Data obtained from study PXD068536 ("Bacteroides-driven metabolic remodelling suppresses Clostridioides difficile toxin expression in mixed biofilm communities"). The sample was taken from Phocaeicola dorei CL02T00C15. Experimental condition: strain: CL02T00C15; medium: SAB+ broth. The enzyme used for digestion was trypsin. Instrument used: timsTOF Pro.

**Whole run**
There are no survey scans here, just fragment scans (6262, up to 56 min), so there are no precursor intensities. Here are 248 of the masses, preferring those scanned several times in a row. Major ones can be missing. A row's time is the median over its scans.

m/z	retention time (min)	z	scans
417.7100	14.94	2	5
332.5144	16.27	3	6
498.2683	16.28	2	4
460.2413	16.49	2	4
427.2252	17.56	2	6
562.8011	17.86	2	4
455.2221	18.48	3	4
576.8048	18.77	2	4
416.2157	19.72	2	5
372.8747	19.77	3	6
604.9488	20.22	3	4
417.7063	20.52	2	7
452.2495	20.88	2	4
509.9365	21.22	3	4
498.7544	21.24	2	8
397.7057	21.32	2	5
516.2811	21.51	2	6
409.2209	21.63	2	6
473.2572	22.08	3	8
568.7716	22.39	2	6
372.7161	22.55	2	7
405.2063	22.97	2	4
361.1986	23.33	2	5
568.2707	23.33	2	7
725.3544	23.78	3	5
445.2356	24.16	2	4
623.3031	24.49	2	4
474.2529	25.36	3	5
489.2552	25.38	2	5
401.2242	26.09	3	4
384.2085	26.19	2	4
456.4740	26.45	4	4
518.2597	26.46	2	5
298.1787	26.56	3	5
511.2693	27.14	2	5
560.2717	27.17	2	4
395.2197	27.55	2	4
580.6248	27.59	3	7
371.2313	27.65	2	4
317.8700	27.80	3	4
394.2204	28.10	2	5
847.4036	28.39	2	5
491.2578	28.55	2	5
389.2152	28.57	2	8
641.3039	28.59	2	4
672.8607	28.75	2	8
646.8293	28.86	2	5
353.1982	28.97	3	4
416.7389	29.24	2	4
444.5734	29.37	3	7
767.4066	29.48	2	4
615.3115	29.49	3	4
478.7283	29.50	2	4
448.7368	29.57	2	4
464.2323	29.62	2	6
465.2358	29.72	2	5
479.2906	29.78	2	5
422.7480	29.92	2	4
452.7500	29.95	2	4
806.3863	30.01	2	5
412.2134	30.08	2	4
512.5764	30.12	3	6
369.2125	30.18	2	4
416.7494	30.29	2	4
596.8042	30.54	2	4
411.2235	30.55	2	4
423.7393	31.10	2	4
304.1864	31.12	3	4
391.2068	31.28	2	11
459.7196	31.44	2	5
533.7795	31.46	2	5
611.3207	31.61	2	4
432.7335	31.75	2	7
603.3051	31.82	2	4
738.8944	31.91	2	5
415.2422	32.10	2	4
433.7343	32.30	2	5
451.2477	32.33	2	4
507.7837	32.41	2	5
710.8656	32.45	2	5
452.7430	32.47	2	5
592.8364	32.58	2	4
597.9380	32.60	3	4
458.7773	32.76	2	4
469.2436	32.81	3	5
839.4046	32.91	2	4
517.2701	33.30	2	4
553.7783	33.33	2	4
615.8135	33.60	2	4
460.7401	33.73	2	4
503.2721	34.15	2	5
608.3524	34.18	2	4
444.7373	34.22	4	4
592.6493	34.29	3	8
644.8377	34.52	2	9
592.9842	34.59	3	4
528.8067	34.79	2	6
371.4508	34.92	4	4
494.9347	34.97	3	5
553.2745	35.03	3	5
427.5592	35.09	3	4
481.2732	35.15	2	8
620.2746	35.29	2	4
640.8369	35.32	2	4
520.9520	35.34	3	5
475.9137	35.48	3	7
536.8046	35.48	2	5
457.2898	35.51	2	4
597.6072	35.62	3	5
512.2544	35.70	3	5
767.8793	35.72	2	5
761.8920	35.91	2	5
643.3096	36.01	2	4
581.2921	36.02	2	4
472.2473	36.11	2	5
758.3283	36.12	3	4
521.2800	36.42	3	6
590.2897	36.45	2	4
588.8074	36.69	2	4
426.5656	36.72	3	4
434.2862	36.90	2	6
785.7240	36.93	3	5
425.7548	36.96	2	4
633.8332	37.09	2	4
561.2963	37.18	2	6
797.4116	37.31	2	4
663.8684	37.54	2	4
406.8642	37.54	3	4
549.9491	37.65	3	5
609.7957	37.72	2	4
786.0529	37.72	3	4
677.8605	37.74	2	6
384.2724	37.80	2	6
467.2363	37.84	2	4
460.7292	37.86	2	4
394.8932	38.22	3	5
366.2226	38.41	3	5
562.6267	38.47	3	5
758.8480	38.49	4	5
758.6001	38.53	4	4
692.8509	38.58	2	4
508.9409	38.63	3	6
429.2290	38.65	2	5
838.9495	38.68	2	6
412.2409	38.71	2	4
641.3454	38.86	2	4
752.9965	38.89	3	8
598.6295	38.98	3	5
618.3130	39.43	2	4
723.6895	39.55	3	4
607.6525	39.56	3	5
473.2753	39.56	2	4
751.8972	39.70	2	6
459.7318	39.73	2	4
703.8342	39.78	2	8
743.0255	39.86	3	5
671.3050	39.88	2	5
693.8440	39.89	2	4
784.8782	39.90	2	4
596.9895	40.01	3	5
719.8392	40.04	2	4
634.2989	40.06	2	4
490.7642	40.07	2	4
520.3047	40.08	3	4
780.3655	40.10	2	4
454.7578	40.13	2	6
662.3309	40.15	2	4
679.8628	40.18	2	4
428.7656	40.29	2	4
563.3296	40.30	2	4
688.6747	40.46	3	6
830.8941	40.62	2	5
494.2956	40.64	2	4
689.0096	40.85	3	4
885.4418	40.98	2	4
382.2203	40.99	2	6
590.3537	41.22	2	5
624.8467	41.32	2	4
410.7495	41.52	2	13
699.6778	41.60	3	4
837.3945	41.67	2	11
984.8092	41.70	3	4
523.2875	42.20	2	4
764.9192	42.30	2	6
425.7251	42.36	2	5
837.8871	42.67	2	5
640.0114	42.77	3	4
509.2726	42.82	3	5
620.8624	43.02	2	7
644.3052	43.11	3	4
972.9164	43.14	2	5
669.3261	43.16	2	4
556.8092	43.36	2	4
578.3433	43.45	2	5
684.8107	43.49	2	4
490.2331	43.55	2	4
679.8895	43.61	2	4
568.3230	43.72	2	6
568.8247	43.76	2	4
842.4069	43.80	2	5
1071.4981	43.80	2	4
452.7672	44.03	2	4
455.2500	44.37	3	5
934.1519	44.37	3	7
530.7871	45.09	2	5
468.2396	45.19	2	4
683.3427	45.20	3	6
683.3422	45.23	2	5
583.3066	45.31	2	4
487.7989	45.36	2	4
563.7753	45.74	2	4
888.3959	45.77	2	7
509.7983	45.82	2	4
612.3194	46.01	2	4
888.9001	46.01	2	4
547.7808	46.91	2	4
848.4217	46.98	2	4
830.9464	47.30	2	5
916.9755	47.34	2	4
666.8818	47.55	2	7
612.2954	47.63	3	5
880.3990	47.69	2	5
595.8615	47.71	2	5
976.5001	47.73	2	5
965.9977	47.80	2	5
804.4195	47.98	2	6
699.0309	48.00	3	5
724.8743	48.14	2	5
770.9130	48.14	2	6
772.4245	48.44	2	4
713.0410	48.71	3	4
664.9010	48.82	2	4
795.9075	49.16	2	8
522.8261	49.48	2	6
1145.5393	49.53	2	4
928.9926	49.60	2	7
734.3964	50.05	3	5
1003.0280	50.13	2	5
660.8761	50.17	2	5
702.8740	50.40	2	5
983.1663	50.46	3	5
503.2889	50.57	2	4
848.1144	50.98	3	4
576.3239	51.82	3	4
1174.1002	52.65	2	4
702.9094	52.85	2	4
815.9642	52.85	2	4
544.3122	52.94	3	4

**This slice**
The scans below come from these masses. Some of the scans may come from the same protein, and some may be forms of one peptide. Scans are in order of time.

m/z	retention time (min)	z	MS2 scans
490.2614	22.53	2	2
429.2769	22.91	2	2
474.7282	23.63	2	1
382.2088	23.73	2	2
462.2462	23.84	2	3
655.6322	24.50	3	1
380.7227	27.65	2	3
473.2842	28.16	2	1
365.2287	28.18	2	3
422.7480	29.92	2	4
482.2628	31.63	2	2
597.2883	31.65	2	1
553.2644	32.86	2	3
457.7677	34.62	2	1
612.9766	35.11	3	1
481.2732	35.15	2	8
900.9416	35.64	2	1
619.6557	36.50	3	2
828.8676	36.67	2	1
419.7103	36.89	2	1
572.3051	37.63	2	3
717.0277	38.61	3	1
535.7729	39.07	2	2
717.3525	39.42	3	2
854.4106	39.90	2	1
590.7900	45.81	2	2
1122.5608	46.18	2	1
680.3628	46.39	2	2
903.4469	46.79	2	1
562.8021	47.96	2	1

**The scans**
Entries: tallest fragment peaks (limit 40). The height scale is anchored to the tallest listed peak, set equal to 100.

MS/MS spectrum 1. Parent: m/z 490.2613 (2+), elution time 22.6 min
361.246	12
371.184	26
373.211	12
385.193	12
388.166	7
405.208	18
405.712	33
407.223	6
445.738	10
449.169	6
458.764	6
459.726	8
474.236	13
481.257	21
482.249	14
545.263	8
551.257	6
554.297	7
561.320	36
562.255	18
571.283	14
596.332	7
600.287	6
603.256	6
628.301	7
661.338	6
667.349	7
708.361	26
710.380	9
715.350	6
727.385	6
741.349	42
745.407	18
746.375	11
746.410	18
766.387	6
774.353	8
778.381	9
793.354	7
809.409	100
Fragment ions:
809.409 y7
561.320 y5
708.361 y6
481.257 prec-H2O++
405.208 y7++
745.407 y7-CH4SO
361.246 y3
373.211 y7-CH4SO++
445.738 y8-H2O++
449.169 internal TM[Oxidation]AE
Best candidate: AVTM[Oxidation]AEITK
Posterior probability: 95%

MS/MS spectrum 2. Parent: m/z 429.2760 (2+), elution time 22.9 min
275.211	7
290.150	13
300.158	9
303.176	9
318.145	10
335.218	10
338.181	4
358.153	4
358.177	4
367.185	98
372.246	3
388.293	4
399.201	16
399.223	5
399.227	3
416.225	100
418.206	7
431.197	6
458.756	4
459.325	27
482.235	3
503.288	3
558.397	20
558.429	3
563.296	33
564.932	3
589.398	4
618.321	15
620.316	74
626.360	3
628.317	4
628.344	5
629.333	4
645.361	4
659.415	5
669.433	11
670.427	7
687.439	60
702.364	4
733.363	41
Fragment ions:
687.439 y6
459.325 y4
558.397 y5
669.433 y6-H2O
335.218 y6-H2O++
300.158 b3
275.211 y2
399.223 b4
388.293 y3
Best candidate: AVEVALKK
Posterior probability: 99%

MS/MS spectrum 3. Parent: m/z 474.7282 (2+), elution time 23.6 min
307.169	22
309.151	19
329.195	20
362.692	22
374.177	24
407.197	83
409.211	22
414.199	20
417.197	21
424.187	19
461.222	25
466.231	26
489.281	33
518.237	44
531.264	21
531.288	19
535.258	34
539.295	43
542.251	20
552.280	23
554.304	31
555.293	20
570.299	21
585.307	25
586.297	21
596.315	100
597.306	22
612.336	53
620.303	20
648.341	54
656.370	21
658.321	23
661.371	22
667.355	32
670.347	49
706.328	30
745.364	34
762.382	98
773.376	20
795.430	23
Fragment ions:
762.382 y6
407.197 y3
648.341 y5
535.258 y4
745.364 y6-NH3
542.251 b5
414.199 b4
Best candidate: DANLQMEK
Posterior probability: 95%

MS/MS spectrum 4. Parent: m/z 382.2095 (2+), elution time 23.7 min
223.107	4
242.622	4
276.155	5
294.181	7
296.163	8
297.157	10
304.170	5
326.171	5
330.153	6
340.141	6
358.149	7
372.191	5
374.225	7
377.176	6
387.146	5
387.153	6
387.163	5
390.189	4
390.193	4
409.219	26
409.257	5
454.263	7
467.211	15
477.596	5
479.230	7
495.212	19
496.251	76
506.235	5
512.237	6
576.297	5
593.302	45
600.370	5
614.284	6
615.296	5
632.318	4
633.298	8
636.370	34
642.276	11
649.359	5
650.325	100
Fragment ions:
650.325 y6
496.251 y4
593.302 y5
409.219 y3
297.157 y5++
633.298 y6-NH3
632.318 y6-H2O
Best candidate: LGPSYAR
Posterior probability: 99%

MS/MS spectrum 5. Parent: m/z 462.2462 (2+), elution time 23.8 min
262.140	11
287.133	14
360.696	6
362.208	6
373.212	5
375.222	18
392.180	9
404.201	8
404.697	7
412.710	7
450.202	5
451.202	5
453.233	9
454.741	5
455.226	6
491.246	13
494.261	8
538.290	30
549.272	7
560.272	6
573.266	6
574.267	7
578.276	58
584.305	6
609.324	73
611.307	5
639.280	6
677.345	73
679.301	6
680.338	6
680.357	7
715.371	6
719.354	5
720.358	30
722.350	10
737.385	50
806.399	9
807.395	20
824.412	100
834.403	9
Fragment ions:
824.412 y7
609.324 y5
737.385 y6
720.358 y6-NH3
538.290 y4
807.395 y7-NH3
375.222 y3
287.133 internal SQA
262.140 y2
453.233 prec-H2O++
806.399 y7-H2O
392.180 internal YLD
404.201 y7-NH3++
549.272 b5
412.710 y7++
Best candidate: VSQAYLDK
Posterior probability: 99%

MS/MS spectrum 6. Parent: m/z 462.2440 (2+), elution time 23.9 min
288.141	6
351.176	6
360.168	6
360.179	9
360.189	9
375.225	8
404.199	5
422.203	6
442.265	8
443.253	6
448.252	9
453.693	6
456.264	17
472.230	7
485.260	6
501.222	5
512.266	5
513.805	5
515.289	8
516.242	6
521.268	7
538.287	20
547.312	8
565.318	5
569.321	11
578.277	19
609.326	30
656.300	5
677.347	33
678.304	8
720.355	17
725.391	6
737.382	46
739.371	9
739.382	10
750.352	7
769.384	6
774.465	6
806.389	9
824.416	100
Same precursor as scan 5 and at about the same time. The peaks in common include that scan's y3, y4, y5, y6 and y7.
Fragment ions:
824.416 y7
737.382 y6
609.326 y5
538.287 y4
720.355 y6-NH3
360.189 y6-H2O++
375.225 y3
521.268 y4-NH3
404.199 y7-NH3++
Best candidate: VSQAYLDK
Posterior probability: 99%

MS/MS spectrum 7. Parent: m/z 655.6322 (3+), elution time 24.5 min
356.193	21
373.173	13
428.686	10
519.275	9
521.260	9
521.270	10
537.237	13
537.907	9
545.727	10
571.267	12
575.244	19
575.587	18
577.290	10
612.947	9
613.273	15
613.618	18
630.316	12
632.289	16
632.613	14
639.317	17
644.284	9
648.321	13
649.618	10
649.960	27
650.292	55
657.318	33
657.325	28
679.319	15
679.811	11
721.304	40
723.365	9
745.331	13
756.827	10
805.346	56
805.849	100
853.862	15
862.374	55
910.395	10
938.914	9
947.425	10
Fragment ions:
805.849 y14++ 13C
805.346 y14++
650.292 prec-NH3+++ 13C
862.374 y15++
721.304 y12++
649.960 prec-NH3+++
356.193 b4
679.319 b13++
853.862 y15-NH3++
373.173 y6++
745.331 y6
910.395 y16-NH3++
545.727 y9++
428.686 y7-H2O++
947.425 y17++
756.827 y13++
612.947 y16+++
938.914 y17-NH3++
Best candidate: AGINPAHVDSEEHMESNK
Posterior probability: 90%

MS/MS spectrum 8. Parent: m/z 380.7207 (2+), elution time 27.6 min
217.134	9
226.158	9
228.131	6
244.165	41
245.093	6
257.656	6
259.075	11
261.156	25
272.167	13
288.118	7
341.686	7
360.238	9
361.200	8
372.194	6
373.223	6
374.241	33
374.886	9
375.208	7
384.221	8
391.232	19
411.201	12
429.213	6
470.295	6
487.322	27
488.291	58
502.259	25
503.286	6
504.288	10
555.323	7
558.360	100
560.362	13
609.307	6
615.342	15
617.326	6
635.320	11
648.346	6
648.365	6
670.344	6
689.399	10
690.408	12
Fragment ions:
558.360 y5
244.165 y4++
374.241 y3
487.322 y4
261.156 y2
689.399 y6
470.295 y4-NH3
Best candidate: AMAIINK
Posterior probability: 99%

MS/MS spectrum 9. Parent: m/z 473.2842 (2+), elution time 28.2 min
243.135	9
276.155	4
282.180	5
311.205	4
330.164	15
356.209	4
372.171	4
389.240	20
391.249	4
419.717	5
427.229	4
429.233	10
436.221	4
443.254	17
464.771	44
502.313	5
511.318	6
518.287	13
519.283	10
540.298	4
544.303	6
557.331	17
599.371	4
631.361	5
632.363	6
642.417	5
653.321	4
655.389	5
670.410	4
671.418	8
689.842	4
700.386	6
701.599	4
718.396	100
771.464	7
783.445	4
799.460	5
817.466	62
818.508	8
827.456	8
Fragment ions:
718.396 y6
817.466 y7
464.771 prec-NH3++
389.240 y3
557.331 b5
330.164 internal SLE
518.287 y4
429.233 internal VSLE
243.135 internal LE
771.464 a7
700.386 y6-H2O
799.460 b7
631.361 y5
642.417 a6
540.298 b5-NH3
670.410 b6
276.155 y2
Best candidate: KVSLELEK
Posterior probability: 99%

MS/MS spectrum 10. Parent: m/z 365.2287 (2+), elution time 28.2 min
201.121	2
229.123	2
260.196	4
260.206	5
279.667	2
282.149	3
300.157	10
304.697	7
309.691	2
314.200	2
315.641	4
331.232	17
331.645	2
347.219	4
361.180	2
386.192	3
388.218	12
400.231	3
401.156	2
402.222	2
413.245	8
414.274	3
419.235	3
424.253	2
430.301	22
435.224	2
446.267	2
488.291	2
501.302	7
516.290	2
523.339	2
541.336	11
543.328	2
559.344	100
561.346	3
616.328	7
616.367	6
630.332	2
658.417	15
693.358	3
Against scan 2, this peptide measures about 128.09 Da lighter. Recurring here: scan 2's b3. Shifted by that mass: that scan's y3 to 260.196 (y2 here), y4 to 331.232 (y3 here), y5 to 430.301 (y4 here), y6 to 559.344 (y5 here).
Fragment ions:
559.344 y5
430.301 y4
331.232 y3
658.417 y6
541.336 y5-H2O
300.157 b3
260.196 y2
282.149 b3-H2O
Best candidate: AVEVALK
Posterior probability: 99%

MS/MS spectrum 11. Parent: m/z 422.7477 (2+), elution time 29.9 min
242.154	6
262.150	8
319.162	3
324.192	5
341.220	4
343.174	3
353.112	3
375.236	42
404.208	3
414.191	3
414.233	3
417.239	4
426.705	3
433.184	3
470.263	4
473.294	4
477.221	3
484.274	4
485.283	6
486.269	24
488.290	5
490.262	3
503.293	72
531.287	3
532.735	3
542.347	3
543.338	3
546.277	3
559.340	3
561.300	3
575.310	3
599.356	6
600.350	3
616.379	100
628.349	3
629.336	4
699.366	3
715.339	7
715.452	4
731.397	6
Fragment ions:
616.379 y5
503.293 y4
375.236 y3
486.269 y4-NH3
262.150 y2
485.283 y4-H2O
599.356 y5-NH3
324.192 b3-H2O
341.220 internal VLQ
715.452 y6
470.263 b4
414.233 prec-NH3++
Best candidate: EVLQISR
Posterior probability: 99%

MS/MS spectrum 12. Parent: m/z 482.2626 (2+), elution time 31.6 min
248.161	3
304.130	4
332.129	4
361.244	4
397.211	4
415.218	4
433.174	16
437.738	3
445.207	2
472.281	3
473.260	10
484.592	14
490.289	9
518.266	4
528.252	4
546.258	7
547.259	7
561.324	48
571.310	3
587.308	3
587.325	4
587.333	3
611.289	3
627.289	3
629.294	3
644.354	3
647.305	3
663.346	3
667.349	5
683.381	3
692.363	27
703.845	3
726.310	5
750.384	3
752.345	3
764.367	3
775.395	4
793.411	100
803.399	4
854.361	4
Relative to scan 1, the neutral mass is about 16.00 Da lighter. The peaks in common include that scan's y3 and y5. Moved by the same mass, divided by the ion's charge: scan 1's y6 to 692.363, y7 to 793.411, y7++ to 397.211.
Fragment ions:
793.411 y7
561.324 y5
692.363 y6
433.174 internal TMAE
473.260 prec-H2O++
490.289 y4
332.129 internal MAE
397.211 y7++
304.130 internal TMA
415.218 internal AEIT
775.395 y7-H2O
361.244 y3
248.161 y2
472.281 y4-H2O
437.738 y8-H2O++
Best candidate: AVTMAEITK
Posterior probability: 99%

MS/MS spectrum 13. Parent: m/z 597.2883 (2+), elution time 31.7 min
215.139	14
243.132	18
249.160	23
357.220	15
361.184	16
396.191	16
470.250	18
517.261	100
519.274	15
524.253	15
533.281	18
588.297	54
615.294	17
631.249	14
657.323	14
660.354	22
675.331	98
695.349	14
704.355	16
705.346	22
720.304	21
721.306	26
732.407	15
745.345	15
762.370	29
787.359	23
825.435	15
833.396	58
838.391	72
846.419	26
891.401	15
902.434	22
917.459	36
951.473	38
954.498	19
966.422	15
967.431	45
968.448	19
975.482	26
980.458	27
Fragment ions:
833.396 y7
980.458 y8
846.419 b8
975.482 b9
720.304 y6
361.184 b4
Best candidate: AAAFLKEDEEA
Posterior probability: 99%

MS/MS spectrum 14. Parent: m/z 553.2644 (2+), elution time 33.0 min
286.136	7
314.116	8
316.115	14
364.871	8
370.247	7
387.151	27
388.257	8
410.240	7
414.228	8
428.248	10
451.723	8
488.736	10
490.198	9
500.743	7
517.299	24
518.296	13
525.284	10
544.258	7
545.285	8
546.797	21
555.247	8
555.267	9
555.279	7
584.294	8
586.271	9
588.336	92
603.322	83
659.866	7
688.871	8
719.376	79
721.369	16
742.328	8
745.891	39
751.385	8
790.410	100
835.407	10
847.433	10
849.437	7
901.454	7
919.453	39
Fragment ions:
790.410 y7
588.336 y5
719.376 y6
919.453 y8
387.151 b4
517.299 y4
316.115 b3
388.257 y3
451.723 y8-NH3++
544.258 prec-H2O++
370.247 y3-H2O
Best candidate: DAEAMAEQLK
Posterior probability: 99%

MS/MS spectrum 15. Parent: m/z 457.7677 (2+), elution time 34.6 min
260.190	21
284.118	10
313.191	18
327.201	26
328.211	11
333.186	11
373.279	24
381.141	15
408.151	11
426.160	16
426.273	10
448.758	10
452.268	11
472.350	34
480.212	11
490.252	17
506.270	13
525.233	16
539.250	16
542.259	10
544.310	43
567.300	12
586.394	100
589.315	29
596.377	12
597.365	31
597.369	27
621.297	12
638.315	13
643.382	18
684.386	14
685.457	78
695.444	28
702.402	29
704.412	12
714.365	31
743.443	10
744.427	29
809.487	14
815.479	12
Fragment ions:
586.394 y5
685.457 y6
472.350 y4
327.201 internal NVL
373.279 y3
426.160 b4-NH3
525.233 b5-NH3
638.315 b6-NH3
448.758 prec-H2O++
542.259 b5
426.273 internal VNVL
Best candidate: DNVNVLIK
Posterior probability: 99%

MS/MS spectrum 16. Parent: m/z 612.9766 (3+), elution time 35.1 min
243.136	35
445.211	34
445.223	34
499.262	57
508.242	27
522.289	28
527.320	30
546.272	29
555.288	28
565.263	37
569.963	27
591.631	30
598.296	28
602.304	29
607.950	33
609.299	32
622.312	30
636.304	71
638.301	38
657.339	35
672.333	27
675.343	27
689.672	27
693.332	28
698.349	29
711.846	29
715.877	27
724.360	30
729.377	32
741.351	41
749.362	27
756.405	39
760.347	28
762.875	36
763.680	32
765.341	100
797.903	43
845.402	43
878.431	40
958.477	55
Fragment ions:
765.341 y7
636.304 y6
958.477 b9
845.402 b16++
878.431 y8
565.263 y5
729.377 b7
527.320 b5
711.846 y13++
508.242 y4
Best candidate: KEGVLSDTQLEAGMTEK selected as M+1
Posterior probability: 99%

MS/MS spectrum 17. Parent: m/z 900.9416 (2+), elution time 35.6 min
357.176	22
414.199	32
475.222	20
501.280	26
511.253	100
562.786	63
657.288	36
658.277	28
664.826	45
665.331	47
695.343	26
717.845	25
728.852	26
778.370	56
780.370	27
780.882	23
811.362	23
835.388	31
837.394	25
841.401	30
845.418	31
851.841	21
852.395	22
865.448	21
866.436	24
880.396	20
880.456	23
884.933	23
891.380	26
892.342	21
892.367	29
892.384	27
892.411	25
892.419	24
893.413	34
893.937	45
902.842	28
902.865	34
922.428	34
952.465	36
Fragment ions:
657.288 b6
414.199 b4
845.418 y7
501.280 y4
892.419 prec-NH3++
Best candidate: VNEANEVTVESQPAWK
Posterior probability: 90%

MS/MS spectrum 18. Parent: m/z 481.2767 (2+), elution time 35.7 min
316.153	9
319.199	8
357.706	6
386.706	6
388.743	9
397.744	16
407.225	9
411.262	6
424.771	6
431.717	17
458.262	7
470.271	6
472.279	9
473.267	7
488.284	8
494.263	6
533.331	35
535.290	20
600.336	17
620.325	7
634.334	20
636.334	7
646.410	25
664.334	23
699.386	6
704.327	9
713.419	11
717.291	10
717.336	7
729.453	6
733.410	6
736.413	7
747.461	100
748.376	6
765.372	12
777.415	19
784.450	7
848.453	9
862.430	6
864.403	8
Fragment ions:
747.461 y7
533.331 y5
646.410 y6
472.279 prec-H2O++
316.153 b3
319.199 y3
729.453 y7-H2O
Best candidate: DVTLTIATK
Posterior probability: 90%
Probable co-eluting peptide: LALEGAM[Oxidation]IK, 2+, precursor 481.27. Ions: y5 535.290, y6 664.334, y7 777.415, y8 848.453

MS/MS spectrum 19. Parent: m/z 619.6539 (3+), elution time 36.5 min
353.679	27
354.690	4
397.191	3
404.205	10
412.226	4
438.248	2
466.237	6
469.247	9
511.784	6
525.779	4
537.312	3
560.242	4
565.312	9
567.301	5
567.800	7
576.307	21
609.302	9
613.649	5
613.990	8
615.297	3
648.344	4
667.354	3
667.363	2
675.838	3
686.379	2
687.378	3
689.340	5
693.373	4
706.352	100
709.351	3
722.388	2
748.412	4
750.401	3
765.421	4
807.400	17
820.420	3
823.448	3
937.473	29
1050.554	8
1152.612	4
Fragment ions:
706.352 y6
937.473 b9
353.679 y6++
576.307 b11++
807.400 y7
404.205 y7++
565.312 b5
469.247 b9++
609.302 y5
613.990 prec-NH3+++
1050.554 b10
567.800 b11-NH3++
466.237 b4
613.649 prec-H2O+++
567.301 b11-H2O++
765.421 b7
525.779 b10++
748.412 b7-NH3
648.344 b6-H2O
537.312 a5
438.248 a4
Best candidate: TNIHVTVGDITPGQNYK
Posterior probability: 90%

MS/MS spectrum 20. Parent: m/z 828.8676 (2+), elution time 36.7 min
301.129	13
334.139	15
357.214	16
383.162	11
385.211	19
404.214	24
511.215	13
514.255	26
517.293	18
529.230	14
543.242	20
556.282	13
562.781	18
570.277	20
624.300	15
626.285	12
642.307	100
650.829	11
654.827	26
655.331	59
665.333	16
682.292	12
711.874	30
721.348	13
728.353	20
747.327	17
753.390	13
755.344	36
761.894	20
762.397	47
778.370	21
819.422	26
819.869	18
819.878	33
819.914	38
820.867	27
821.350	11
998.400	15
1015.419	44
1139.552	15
Fragment ions:
642.307 b6
1015.419 y9
514.255 b5
385.211 b4
357.214 a4
998.400 y9-NH3
334.139 y2
624.300 b6-H2O
721.348 b7-H2O
Best candidate: VGDIEQPNNNAGNWE
Posterior probability: 90%

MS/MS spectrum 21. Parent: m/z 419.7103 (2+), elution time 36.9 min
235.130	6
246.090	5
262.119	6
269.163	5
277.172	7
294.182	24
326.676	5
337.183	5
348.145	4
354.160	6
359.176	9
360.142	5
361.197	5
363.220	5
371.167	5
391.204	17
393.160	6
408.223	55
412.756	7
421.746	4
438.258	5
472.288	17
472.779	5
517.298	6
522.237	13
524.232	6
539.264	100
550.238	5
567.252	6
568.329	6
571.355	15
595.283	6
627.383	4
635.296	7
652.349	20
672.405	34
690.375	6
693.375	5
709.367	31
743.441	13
Fragment ions:
539.264 y4
408.223 y3
709.367 y6
294.182 y2
652.349 y5
391.204 y3-NH3
522.237 y4-NH3
359.176 internal LMN
393.160 internal MNF
262.119 internal NF
246.090 internal MN
326.676 y5++
Best candidate: EGLMNFK
Posterior probability: 99%

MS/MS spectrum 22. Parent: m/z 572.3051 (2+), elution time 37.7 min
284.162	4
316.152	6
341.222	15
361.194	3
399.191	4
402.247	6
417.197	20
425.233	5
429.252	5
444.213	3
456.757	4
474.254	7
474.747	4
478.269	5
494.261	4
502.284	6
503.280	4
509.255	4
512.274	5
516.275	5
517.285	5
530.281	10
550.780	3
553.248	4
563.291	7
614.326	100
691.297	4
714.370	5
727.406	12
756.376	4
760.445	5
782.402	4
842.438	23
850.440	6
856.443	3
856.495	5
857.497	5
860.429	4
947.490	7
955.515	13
Fragment ions:
614.326 y5
842.438 y7
417.197 b4
955.515 y8
727.406 y6
530.281 b5
563.291 prec-H2O++
502.284 a5
316.152 internal SLD
402.247 y3
512.274 b5-H2O
478.269 y8++
284.162 b3-H2O
399.191 b4-H2O
Best candidate: TSLDIPDVQR
Posterior probability: 99%

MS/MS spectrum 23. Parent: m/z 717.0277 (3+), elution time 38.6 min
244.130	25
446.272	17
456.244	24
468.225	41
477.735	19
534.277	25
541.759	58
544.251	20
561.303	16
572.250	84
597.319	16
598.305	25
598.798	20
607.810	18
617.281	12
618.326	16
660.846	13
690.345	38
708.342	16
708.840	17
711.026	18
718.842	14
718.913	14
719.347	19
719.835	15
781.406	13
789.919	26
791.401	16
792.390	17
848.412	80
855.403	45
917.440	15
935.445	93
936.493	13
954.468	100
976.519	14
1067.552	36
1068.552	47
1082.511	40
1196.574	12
Fragment ions:
954.468 b9
935.445 y9
572.250 b5
848.412 y8
541.759 y10++
1068.552 b10 13C
855.403 b8
468.225 y9++
1082.511 y10
690.345 y6
1067.552 b10
244.130 a3
598.305 y11++
534.277 b10++
544.251 a5
598.798 b11-H2O++
477.735 b9++
607.810 b11++
711.026 prec-H2O+++
446.272 y4
561.303 y5
791.401 y7
917.440 y9-H2O
Best candidate: DGVYHPSVVIFSGTEDNGKK
Posterior probability: 99%

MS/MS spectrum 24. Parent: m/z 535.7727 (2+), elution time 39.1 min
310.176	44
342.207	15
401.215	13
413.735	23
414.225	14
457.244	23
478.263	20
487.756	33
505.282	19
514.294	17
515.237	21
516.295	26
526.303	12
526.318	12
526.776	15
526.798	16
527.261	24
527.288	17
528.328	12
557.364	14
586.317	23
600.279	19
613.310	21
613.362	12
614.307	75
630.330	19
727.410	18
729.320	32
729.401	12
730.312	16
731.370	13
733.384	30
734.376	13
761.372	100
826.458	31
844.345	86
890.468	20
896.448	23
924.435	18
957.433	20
Fragment ions:
761.372 b6
614.307 b5
310.176 y2
527.261 prec-NH3++
457.244 y3
515.237 b4
478.263 y7++
924.435 b7
Best candidate: DRGWVFYK
Posterior probability: 98%

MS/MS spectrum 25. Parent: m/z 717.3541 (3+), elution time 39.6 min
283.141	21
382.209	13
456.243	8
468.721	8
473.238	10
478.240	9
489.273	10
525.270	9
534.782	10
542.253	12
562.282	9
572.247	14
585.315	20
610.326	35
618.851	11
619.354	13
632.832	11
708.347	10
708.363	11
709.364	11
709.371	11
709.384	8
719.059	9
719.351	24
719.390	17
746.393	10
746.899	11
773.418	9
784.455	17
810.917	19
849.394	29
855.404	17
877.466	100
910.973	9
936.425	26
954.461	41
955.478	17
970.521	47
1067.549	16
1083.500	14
Relative to scan 23, this peptide measures about 0.98 Da heavier. Shared peaks include scan 23's b5, b8, b9 and b10. Shifted by that mass, divided by the ion's charge: that scan's y5 to 562.282, y8 to 849.394, y9 to 936.425, y9++ to 468.721, y10 to 1083.500.
Fragment ions:
954.461 b9
849.394 y8
936.425 y9
855.404 b8
1067.549 b10
1083.500 y10
572.247 b5
542.253 y10++
562.282 y5
525.270 b10-H2O++
468.721 y9++
Best candidate: DGVYHPSVVIFSGTEDN[Deamidated]GKK
Posterior probability: 80%

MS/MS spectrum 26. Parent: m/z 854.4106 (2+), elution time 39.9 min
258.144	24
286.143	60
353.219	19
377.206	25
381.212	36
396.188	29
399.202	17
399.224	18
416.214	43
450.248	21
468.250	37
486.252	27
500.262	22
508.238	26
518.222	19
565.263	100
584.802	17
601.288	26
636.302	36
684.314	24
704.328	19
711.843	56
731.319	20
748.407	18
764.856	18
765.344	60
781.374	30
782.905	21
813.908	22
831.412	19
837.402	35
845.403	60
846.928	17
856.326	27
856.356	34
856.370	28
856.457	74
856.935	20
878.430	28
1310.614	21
Fragment ions:
565.263 y5
286.143 b3
765.344 y7
845.403 prec-H2O++
711.843 y13++
468.250 b5-H2O
636.302 y6
381.212 b4-H2O
781.374 y15-NH3++
878.430 y8
486.252 b5
508.238 y4
601.288 b6
377.206 y3
258.144 a3
684.314 b7-H2O
399.224 b4
Best candidate: EGVLSDTQLEAGMTEK
Posterior probability: 99%

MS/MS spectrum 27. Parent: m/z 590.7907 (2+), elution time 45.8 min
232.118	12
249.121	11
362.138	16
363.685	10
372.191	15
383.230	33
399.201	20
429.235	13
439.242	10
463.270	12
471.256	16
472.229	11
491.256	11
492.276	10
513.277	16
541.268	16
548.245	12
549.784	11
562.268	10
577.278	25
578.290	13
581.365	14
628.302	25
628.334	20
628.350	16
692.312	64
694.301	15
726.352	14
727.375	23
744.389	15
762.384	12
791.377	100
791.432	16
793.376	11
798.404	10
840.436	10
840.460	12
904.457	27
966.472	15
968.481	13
Fragment ions:
791.377 y6
692.312 y5
904.457 y7
577.278 y4
727.375 y6-CH4SO
471.256 b4-H2O
362.138 internal VDM[Oxidation]
372.191 b3-H2O
840.460 y7-CH4SO
249.121 a2
Best candidate: EFIVDM[Oxidation]WPK
Posterior probability: 98%

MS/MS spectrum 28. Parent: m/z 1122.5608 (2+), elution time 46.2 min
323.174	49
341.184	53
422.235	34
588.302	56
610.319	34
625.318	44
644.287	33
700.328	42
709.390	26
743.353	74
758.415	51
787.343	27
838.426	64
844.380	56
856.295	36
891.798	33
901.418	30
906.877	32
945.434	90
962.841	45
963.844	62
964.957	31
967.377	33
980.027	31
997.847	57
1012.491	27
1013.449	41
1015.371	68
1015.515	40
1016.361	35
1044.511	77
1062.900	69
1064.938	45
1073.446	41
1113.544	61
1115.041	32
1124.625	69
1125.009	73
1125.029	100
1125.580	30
Fragment ions:
945.434 y8
1044.511 y9
743.353 b8
838.426 b9-H2O
1113.544 prec-H2O++
844.380 y7
341.184 b4
323.174 b4-H2O
700.328 y5
422.235 y3
610.319 b7-H2O
1125.580 y10-H2O
Best candidate: VGPSVSTDLSASVVTGSDYQFK
Posterior probability: 90%

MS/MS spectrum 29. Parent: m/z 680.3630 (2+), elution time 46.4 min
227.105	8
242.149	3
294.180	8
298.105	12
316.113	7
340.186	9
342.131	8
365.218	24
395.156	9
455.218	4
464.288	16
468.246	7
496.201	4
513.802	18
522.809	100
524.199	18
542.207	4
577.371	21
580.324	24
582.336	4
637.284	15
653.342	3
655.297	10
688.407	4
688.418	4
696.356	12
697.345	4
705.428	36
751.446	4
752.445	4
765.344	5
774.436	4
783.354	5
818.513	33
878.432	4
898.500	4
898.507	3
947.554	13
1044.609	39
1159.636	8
Fragment ions:
522.809 y9++
1044.609 y9
705.428 y6
818.513 y7
365.218 y3
580.324 y10++
577.371 y5
524.199 b5-H2O
513.802 y9-H2O++
464.288 y4
637.284 b6-H2O
947.554 y8
298.105 b3-H2O
655.297 b6
340.186 internal PEL
395.156 b4-H2O
342.131 internal DPE
1159.636 y10
294.180 y2
468.246 internal PELQ
316.113 b3
783.354 b7
765.344 b7-H2O
688.407 y6-NH3
878.432 b8-H2O
542.207 b5
242.149 internal LQ
Best candidate: EADPELQIVAFK
Posterior probability: 99%

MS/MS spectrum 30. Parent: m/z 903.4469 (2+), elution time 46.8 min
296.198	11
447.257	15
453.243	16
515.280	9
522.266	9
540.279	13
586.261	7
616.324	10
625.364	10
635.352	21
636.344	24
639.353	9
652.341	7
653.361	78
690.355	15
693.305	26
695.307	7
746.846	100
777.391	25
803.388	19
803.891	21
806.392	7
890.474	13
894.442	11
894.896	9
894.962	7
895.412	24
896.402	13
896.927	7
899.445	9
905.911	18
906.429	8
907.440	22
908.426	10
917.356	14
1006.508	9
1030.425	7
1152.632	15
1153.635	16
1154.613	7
Fragment ions:
746.846 y13++
693.305 y6
907.440 y8
803.891 y14++ 13C
803.388 y14++
894.442 prec-H2O++
296.198 b3-H2O
1006.508 y9
899.445 b8
806.392 y7
Best candidate: ISLPEEMVTIDQTSDK
Posterior probability: 90%

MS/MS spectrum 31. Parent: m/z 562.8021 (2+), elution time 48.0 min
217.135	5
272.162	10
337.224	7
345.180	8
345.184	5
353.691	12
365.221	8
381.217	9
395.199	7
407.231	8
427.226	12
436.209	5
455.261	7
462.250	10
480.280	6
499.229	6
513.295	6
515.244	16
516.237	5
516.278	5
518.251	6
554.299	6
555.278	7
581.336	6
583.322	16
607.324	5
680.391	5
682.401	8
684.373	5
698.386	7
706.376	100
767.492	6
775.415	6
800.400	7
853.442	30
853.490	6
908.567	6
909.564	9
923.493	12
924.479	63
Fragment ions:
706.376 y6
924.479 y8
853.442 y7
353.691 y6++
427.226 y7++
272.162 b3
381.217 y3
345.180 y6-NH3++
480.280 y4
516.278 b5
Best candidate: SLAFPEVSFK
Posterior probability: 99%

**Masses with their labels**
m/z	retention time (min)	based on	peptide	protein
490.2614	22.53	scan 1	AVTM[Oxidation]AEITK	tsf
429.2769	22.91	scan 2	AVEVALKK	tsf
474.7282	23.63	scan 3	DANLQMEK	Histone H1 (A0A076IRB1)
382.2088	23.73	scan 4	LGPSYAR	Lipoprotein (A0AAX2R576)
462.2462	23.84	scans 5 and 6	VSQAYLDK	Lipoprotein (A0AAX2R576)
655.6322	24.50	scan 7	AGINPAHVDSEEHMESNK	tsf
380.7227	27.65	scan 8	AMAIINK	Uncharacterized protein (A0A5C6L8H9)
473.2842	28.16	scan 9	KVSLELEK	Histone H1 (A0A076IRB1)
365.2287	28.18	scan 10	AVEVALK	tsf
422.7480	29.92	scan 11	EVLQISR	rpsB
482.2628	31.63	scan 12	AVTMAEITK	tsf
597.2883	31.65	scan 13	AAAFLKEDEEA	rpsB
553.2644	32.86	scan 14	DAEAMAEQLK	rplI
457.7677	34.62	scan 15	DNVNVLIK	Family 10 glycosylhydrolase (A0A5C6LCR2)
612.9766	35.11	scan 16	KEGVLSDTQLEAGMTEK selected as M+1	Uncharacterized protein (A0A5C6L8H9)
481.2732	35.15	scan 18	DVTLTIATK	rplI
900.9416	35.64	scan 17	VNEANEVTVESQPAWK	Uncharacterized protein (A0A5C6L8L7)
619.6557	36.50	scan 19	TNIHVTVGDITPGQNYK	Uncharacterized protein (A0A5C6L8L7)
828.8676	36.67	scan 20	VGDIEQPNNNAGNWE	Uncharacterized protein (A0A5C6L8H9)
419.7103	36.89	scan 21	EGLMNFK	Uncharacterized protein (A0A5C6L8H9)
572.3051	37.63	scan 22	TSLDIPDVQR	bglX
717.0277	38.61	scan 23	DGVYHPSVVIFSGTEDNGKK	Lipoprotein (A0AAX2R576)
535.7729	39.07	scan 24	DRGWVFYK	Lipoprotein (A0AAX2R576)
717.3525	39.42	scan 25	DGVYHPSVVIFSGTEDN[Deamidated]GKK (uncertain)	Lipoprotein (A0AAX2R576), if the peptide is right
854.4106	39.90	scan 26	EGVLSDTQLEAGMTEK	Uncharacterized protein (A0A5C6L8H9)
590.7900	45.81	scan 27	EFIVDM[Oxidation]WPK	Lipoprotein (A0AAX2R576)
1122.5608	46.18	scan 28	VGPSVSTDLSASVVTGSDYQFK	Lipoprotein (A0AAX2R576)
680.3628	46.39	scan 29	EADPELQIVAFK	tsf
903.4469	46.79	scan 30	ISLPEEMVTIDQTSDK	Uncharacterized protein (A0A5C6L8L7)
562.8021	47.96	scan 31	SLAFPEVSFK	TolC family protein (A0AAX2QYC5)

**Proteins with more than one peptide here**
- Scans 1, 2, 7, 10, 12 and 29: 5 peptides of Elongation factor Ts (tsf, A0A5C6K7X8). These scans cover residues 2-10, 217-242 and 311-322 of its 329 residues.
- Scans 3 and 9: 2 peptides of Histone H1 (DWW04_21310, A0A076IRB1). These scans cover residues 18-25 and 36-43 of its 57 residues.
- Scans 4, 5, 6, 23, 24, 27 and 28: 6 peptides of Lipoprotein (E1J06_13170, A0AAX2R576). These scans cover residues 79-86, 162-181, 325-339, 384-405 and 447-455 of its 455 residues. Scan 25 may belong here too.
- Scans 8, 16, 20, 21 and 26: 5 peptides of Uncharacterized protein (FSA04_08320, A0A5C6L8H9). These scans cover residues 84-100, 102-108, 121-127 and 214-228 of its 228 residues.
- Scans 11 and 13: 2 peptides of Small ribosomal subunit protein uS2 (rpsB, A0A5C6KY03). These scans cover residues 133-139 and 269-279 of its 279 residues.
- Scans 14 and 18: 2 peptides of Large ribosomal subunit protein bL9 (rplI, A0A5C6L934). These scans cover residues 64-82 of its 147 residues.
- Scans 17, 19 and 30: 3 peptides of Uncharacterized protein (FSA04_08580, A0A5C6L8L7). These scans cover residues 105-121, 124-139 and 201-216 of its 262 residues.